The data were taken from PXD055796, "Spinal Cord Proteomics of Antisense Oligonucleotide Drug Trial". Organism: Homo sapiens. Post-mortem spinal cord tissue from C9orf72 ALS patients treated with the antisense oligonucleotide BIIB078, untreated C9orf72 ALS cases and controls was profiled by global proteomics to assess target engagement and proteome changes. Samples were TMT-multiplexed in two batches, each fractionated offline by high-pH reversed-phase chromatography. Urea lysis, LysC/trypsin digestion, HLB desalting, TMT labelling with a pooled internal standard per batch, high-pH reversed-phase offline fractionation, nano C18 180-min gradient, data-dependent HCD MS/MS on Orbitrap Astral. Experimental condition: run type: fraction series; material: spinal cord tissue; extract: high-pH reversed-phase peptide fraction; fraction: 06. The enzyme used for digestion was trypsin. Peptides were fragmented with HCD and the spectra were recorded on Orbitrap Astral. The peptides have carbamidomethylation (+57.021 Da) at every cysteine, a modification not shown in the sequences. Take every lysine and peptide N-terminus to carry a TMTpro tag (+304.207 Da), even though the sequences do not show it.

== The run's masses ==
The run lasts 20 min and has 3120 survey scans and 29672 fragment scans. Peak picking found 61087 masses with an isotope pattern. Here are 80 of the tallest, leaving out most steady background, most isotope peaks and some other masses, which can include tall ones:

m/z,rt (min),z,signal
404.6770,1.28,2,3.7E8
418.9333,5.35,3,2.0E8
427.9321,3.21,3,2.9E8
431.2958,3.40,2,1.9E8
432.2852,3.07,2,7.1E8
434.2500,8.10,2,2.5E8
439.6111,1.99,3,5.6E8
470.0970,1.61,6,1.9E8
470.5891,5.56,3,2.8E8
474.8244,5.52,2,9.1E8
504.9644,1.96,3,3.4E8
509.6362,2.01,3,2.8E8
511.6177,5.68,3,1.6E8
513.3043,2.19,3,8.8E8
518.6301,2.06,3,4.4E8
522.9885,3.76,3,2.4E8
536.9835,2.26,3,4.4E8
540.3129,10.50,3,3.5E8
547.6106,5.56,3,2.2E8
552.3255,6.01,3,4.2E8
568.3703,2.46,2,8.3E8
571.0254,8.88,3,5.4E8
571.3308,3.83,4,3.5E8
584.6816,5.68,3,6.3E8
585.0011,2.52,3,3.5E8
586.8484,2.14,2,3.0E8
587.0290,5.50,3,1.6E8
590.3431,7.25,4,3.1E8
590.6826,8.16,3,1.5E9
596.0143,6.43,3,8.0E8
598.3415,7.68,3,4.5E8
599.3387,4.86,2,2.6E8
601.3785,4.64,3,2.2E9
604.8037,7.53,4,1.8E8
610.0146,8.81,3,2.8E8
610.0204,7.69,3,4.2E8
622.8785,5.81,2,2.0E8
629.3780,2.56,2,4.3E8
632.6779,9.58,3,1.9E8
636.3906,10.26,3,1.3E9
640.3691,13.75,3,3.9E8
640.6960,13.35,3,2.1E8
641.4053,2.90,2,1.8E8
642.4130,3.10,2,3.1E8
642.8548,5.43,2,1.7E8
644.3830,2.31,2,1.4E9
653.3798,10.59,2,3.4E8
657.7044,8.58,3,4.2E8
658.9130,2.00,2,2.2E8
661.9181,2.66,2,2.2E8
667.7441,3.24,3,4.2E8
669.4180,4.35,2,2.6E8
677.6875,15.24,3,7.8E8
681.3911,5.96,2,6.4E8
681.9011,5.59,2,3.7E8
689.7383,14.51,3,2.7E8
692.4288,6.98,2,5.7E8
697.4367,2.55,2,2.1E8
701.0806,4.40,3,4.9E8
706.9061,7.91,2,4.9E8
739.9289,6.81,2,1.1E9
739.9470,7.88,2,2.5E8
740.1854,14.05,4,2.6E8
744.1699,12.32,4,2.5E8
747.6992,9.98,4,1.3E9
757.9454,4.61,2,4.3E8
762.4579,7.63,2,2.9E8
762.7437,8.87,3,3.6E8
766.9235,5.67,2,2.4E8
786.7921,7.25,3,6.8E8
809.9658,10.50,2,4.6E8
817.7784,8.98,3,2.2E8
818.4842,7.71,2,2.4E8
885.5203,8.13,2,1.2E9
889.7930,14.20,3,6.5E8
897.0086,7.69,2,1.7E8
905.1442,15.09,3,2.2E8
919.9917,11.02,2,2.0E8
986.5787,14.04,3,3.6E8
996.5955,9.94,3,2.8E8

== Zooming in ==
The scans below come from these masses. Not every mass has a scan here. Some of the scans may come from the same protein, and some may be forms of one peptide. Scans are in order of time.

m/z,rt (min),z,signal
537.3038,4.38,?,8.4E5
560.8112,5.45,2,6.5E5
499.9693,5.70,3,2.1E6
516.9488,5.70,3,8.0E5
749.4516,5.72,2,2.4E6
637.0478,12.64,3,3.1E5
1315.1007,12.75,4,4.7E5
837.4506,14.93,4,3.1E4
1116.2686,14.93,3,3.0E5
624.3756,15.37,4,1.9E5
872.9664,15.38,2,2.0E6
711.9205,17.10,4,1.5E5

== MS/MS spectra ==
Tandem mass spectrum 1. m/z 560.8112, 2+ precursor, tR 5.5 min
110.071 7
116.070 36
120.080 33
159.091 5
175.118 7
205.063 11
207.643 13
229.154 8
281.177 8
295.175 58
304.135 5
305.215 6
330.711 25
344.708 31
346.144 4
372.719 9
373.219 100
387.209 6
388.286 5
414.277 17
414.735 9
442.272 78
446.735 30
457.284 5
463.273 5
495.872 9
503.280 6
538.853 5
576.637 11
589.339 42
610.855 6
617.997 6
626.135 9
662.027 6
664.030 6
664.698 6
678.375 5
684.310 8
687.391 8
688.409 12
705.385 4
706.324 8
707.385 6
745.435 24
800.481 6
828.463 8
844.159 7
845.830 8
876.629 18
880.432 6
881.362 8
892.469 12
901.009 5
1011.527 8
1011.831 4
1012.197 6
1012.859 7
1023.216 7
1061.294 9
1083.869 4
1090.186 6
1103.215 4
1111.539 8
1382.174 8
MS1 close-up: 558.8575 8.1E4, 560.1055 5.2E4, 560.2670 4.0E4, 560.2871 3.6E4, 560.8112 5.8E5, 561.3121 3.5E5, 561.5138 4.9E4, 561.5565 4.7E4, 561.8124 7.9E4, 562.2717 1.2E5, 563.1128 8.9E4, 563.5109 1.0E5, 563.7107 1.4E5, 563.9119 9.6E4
Matched peaks: 110.07: immonium H, 116.07: y1, 120.08: immonium F, 205.06: int. GM(+15.99), 229.15: y2, 304.14: int. VGM(+15.99), 305.22: cleaved tag, 373.22: b4++, 414.28: a1, 442.27: b1, 446.74: b5++, 503.28: b6++, 589.34: b2, 688.41: b3, 745.44: b4, 828.46: b5-CH4SO, 892.47: b5
Best hit: HFVGM(+15.99)LP - 99%
Protein: Destrin (DSTN, P60981)

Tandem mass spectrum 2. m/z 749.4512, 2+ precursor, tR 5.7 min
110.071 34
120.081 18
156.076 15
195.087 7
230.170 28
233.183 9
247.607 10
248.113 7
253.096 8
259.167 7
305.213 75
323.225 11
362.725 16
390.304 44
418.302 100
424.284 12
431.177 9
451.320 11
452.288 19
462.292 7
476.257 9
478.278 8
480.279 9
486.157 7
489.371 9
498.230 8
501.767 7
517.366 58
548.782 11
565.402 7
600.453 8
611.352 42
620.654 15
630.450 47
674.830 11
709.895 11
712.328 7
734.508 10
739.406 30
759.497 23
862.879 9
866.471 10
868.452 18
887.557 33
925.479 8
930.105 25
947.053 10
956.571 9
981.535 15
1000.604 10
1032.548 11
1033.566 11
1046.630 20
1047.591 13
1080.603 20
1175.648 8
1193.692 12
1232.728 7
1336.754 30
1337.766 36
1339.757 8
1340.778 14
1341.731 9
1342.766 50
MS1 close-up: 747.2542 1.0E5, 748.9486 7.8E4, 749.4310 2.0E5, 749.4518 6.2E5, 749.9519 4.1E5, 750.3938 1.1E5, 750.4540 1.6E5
Matched peaks: 305.21: cleaved tag, 390.30: a1, 418.30: b1, 451.32: y1, 489.37: a2, 517.37: b2, 611.35: y2, 630.45: b3, 739.41: y3, 759.50: b4, 868.45: y4, 887.56: b5, 981.54: y5, 1047.59: b6, 1080.60: y6
Best hit: LVIEQCK - 99%
Protein: T-complex protein 1 subunit epsilon (CCT5, P48643)

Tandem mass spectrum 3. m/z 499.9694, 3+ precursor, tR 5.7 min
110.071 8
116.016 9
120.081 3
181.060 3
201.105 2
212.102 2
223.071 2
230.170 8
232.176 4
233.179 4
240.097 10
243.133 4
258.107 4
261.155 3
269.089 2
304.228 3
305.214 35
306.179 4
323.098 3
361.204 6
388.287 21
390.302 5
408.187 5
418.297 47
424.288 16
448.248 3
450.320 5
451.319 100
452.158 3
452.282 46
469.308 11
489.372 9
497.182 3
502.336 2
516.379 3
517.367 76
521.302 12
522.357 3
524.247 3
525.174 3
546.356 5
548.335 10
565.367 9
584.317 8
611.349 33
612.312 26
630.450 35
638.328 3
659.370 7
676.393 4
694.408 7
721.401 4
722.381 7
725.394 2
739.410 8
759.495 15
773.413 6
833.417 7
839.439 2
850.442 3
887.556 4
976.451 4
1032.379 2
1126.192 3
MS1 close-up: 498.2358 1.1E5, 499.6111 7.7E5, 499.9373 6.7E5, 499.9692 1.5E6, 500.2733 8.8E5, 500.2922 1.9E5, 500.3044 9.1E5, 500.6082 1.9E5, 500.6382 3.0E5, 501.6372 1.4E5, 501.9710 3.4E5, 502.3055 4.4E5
Same neutral mass as scan 2, in a different charge state and at about the same time. Recurring here: scan 2's b1, b2, b3, b4, b5, y1, y2 and y3.
Matched peaks: 240.10: int. EQ-H2O, 243.13: int. IE, 258.11: int. EQ, 305.21: cleaved tag, 306.18: y2++, 390.30: a1, 418.30: b1, 451.32: y1, 489.37: a2, 517.37: b2, 611.35: y2, 630.45: b3, 721.40: y3-H2O, 722.38: y3-NH3, 739.41: y3, 759.50: b4, 850.44: y4-H2O, 887.56: b5
Best hit: LVIEQCK - 99%
Protein: T-complex protein 1 subunit epsilon (CCT5, P48643)

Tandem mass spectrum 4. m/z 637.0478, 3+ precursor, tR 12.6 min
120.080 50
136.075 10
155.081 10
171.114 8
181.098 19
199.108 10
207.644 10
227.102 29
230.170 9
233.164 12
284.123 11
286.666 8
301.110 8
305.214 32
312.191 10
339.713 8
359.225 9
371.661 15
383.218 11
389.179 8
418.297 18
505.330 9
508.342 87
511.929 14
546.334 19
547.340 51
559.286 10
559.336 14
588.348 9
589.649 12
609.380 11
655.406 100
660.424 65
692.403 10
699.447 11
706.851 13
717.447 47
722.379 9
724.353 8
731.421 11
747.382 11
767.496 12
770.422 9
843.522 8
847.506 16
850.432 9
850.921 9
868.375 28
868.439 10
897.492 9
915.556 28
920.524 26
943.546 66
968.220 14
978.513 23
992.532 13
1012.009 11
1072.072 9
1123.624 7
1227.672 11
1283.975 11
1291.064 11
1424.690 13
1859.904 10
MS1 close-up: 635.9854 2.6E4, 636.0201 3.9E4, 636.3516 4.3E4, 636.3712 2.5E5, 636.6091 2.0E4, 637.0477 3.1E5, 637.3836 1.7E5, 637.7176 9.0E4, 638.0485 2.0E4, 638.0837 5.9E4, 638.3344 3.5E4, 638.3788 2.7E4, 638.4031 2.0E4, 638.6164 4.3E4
Matched peaks: 120.08: immonium F, 155.08: int. GP, 171.11: int. IG, 181.10: int. PT-H2O, 199.11: int. PT, 227.10: int. PE, 284.12: int. GPE, 305.21: cleaved tag, 312.19: int. PTL, 418.30: b1, 508.34: y2, 547.34: b2, 655.41: y3, 660.42: b3, 699.45: b4-H2O, 717.45: b4, 943.55: b6, 1123.62: b8-H2O
Best hit: IEIGPEPTLFGK - 99%
Protein: Phosphatidylinositide phosphatase SAC2 (INPP5F, Q9Y2H2)

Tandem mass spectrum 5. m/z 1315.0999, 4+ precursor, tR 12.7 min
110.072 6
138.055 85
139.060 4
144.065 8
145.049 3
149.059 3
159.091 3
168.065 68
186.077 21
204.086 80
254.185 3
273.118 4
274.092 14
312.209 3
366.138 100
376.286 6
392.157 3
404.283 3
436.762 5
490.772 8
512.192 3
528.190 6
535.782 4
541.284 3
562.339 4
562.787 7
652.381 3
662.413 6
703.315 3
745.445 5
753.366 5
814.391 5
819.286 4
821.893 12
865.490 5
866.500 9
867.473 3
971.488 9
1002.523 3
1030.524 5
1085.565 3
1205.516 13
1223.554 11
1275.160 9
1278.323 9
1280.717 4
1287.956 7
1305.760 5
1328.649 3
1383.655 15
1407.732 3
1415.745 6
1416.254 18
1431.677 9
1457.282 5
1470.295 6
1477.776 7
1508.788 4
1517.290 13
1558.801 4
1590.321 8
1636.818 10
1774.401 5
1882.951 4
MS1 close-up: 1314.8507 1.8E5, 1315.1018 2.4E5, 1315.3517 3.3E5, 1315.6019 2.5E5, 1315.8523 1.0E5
Matched peaks: 138.06: HexNAc fragment oxonium, 144.07: HexNAc fragment oxonium, 159.09: immonium W, 168.07: HexNAc-2H2O oxonium, 186.08: HexNAc-H2O oxonium, 204.09: HexNAc oxonium, 274.09: NeuAc-H2O oxonium, 366.14: HexHexNAc oxonium, 376.29: a1, 404.28: b1, 436.76: y5-NH3++, 512.19: HexHexNAcFuc oxonium, 528.19: Hex2HexNAc oxonium, 662.41: y3, 1085.57: b7, 1328.65: b10, 1415.75: Y0++, 1416.25: Y0++ isotope, 1517.29: Y1++, 1590.32: Y1+Fuc++
Best hit: VMYTTQGGGEAWGISVLNPN(+2424.87)K isolated at M+2 - 90%
Protein: Macrosialin (CD68, P34810)

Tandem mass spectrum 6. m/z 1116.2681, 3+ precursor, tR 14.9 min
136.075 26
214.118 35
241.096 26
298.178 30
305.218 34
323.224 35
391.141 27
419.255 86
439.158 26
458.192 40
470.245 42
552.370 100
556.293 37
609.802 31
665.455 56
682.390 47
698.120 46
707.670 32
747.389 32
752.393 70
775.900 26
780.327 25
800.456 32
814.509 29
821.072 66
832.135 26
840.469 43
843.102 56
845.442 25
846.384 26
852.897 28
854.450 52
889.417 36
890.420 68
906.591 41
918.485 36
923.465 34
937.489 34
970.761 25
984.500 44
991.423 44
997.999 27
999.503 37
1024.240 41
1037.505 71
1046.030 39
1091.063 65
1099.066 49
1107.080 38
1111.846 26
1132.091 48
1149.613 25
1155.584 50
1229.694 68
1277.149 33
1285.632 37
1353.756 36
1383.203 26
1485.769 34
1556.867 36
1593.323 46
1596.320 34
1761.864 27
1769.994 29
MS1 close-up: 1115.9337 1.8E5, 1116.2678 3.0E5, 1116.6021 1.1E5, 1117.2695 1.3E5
Matched peaks: 419.26: b1, 552.37: y2, 665.46: y3, 747.39: b8++, 845.44: b10-H2O++, 854.45: b10++, 889.42: b5, 890.42: b5 isotope, 906.59: y5, 918.49: b11++, 1046.03: b13-H2O++, 1277.15: b17++
Best hit: NPEEDGKDTLQCIAEMLQITK isolated at M+1 - 90%
Protein: Phosphatidylinositide phosphatase SAC2 (INPP5F, Q9Y2H2)

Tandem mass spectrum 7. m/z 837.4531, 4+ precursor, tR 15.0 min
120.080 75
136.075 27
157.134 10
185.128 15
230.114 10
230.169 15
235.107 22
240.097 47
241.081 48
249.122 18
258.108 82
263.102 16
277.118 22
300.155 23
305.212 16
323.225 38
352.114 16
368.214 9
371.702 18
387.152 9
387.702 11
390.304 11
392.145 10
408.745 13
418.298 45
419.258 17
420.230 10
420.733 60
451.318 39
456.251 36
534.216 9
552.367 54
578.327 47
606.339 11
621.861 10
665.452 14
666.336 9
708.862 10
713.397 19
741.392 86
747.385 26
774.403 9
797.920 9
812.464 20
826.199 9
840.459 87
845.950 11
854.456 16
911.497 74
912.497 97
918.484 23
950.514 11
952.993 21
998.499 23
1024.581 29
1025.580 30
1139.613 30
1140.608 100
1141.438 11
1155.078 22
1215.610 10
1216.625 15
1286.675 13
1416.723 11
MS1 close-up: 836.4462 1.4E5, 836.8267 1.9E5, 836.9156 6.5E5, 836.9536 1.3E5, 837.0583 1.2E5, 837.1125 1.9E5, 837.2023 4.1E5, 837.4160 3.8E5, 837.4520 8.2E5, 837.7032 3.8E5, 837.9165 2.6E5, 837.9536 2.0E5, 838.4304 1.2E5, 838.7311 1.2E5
Matched peaks: 305.21: cleaved tag, 419.26: b1, 451.32: y1, 552.37: y2, 665.45: y3, 747.39: b8++, 797.92: b9++, 845.95: b10-NH3++, 854.46: b10++, 918.48: b11++, 998.50: b12++, 1155.08: b15++
Best hit: NPEEDGKDTLQCIAEMLQITK isolated at M+1 - 90%
Protein: Phosphatidylinositide phosphatase SAC2 (INPP5F, Q9Y2H2)

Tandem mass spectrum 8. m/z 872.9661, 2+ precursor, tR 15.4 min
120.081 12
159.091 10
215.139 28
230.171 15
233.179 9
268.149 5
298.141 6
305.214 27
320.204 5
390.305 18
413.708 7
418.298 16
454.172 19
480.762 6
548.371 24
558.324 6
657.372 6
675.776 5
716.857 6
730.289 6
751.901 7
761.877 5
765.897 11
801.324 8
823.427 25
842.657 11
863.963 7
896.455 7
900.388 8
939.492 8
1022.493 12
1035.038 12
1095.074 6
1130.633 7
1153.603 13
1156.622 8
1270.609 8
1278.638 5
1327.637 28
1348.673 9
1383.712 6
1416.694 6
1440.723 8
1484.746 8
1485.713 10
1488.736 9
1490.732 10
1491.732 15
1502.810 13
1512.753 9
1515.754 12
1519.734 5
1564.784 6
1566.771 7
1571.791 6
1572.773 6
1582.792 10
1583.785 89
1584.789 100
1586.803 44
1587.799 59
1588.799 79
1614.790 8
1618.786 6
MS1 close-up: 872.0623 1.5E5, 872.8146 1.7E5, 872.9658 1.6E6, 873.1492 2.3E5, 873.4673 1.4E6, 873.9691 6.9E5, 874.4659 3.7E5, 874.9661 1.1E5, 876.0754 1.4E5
Matched peaks: 120.08: immonium F, 215.14: y2, 305.21: cleaved tag, 390.31: a1, 418.30: b1, 730.29: y6, 801.32: y7, 863.96: precursor-H2O++, 900.39: y8, 1270.61: y12, 1327.64: y13
Best hit: LGGSLIVAFEGCPV + a sodium ion in place of a proton (+21.982 Da) (site open) - 40% / other - 60%
Protein: Destrin (DSTN, P60981), if the peptide is right

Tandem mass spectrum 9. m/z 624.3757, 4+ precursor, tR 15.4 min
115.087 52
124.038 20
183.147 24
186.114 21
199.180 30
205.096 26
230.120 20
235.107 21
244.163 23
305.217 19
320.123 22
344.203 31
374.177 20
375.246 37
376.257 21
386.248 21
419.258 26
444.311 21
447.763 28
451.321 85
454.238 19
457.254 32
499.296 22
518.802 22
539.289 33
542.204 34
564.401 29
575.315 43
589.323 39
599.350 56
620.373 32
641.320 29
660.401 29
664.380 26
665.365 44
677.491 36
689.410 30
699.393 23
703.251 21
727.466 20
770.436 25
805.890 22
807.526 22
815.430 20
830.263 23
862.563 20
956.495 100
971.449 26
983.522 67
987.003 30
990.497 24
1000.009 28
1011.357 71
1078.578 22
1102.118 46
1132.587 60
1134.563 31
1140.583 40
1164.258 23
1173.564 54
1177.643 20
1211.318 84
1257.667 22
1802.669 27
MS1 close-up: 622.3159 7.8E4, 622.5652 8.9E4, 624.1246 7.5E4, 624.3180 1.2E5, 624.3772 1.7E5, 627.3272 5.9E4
Matched peaks: 305.22: cleaved tag, 419.26: b1, 451.32: y1, 564.40: y2, 660.40: b3, 677.49: y3, 1078.58: b7, 1177.64: b8
Best hit: NLQTSTEVGLIEQVLLK isolated at M+1 - 90%
Protein: Neurobeachin (NBEA, Q8NFP9)

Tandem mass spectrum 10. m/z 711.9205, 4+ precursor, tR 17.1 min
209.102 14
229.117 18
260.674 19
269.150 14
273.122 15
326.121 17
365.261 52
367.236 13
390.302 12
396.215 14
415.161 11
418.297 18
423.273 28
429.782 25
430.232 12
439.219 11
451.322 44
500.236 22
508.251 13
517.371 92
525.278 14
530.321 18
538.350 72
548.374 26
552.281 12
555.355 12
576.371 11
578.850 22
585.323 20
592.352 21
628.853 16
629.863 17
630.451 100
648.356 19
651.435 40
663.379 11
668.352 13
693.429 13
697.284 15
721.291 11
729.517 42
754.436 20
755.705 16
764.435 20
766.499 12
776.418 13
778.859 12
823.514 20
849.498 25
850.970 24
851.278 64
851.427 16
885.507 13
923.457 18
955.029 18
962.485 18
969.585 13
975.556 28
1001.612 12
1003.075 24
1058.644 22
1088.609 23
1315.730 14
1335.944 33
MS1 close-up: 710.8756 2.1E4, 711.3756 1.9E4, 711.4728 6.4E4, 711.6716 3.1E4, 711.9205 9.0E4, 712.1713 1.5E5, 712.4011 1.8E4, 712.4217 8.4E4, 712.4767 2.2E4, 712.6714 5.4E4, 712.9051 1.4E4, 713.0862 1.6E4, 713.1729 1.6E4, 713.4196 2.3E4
Matched peaks: 209.10: int. AH, 229.12: int. VE, 260.67: y2-H2O++, 390.30: a1, 418.30: b1, 451.32: y1, 517.37: b2, 538.35: y2, 578.85: y8-H2O++, 630.45: b3, 651.44: y3, 729.52: b4, 823.51: y5, 849.50: y13-H2O++, 885.51: y14-NH3++, 955.03: b15++, 969.59: b6-H2O, 1058.64: b7, 1088.61: b18-H2O++
Best hit: IVIVEEAAEVLEAHTIATLSK - 99%
Protein: NFX1-type zinc finger-containing protein 1 (ZNFX1, Q9P2E3)

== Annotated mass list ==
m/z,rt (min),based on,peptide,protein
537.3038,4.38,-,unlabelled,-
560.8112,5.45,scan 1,HFVGM(+15.99)LP,DSTN
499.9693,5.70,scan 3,LVIEQCK,CCT5
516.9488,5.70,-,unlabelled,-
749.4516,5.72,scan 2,LVIEQCK,CCT5
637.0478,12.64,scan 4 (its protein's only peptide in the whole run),IEIGPEPTLFGK,INPP5F (rests on one peptide)
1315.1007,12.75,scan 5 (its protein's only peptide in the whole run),VMYTTQGGGEAWGISVLNPN(+2424.87)K isolated at M+2,CD68 (rests on one peptide)
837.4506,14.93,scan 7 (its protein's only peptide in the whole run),NPEEDGKDTLQCIAEMLQITK isolated at M+1,INPP5F (rests on one peptide)
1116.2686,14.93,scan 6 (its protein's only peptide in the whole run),NPEEDGKDTLQCIAEMLQITK isolated at M+1,INPP5F (rests on one peptide)
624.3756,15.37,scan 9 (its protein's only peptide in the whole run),NLQTSTEVGLIEQVLLK isolated at M+1,NBEA (rests on one peptide)
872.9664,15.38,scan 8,LGGSLIVAFEGCPV + a sodium ion in place of a proton (+21.982 Da) (site open) (only a guess),"DSTN, if the peptide is right"
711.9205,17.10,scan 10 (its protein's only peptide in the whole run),IVIVEEAAEVLEAHTIATLSK,ZNFX1 (rests on one peptide)

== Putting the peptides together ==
- Scans 4, 6 and 7: 2 peptides of Phosphatidylinositide phosphatase SAC2 (INPP5F, Q9Y2H2). These scans cover residues 675-686 and 714-734 of its 1132 residues.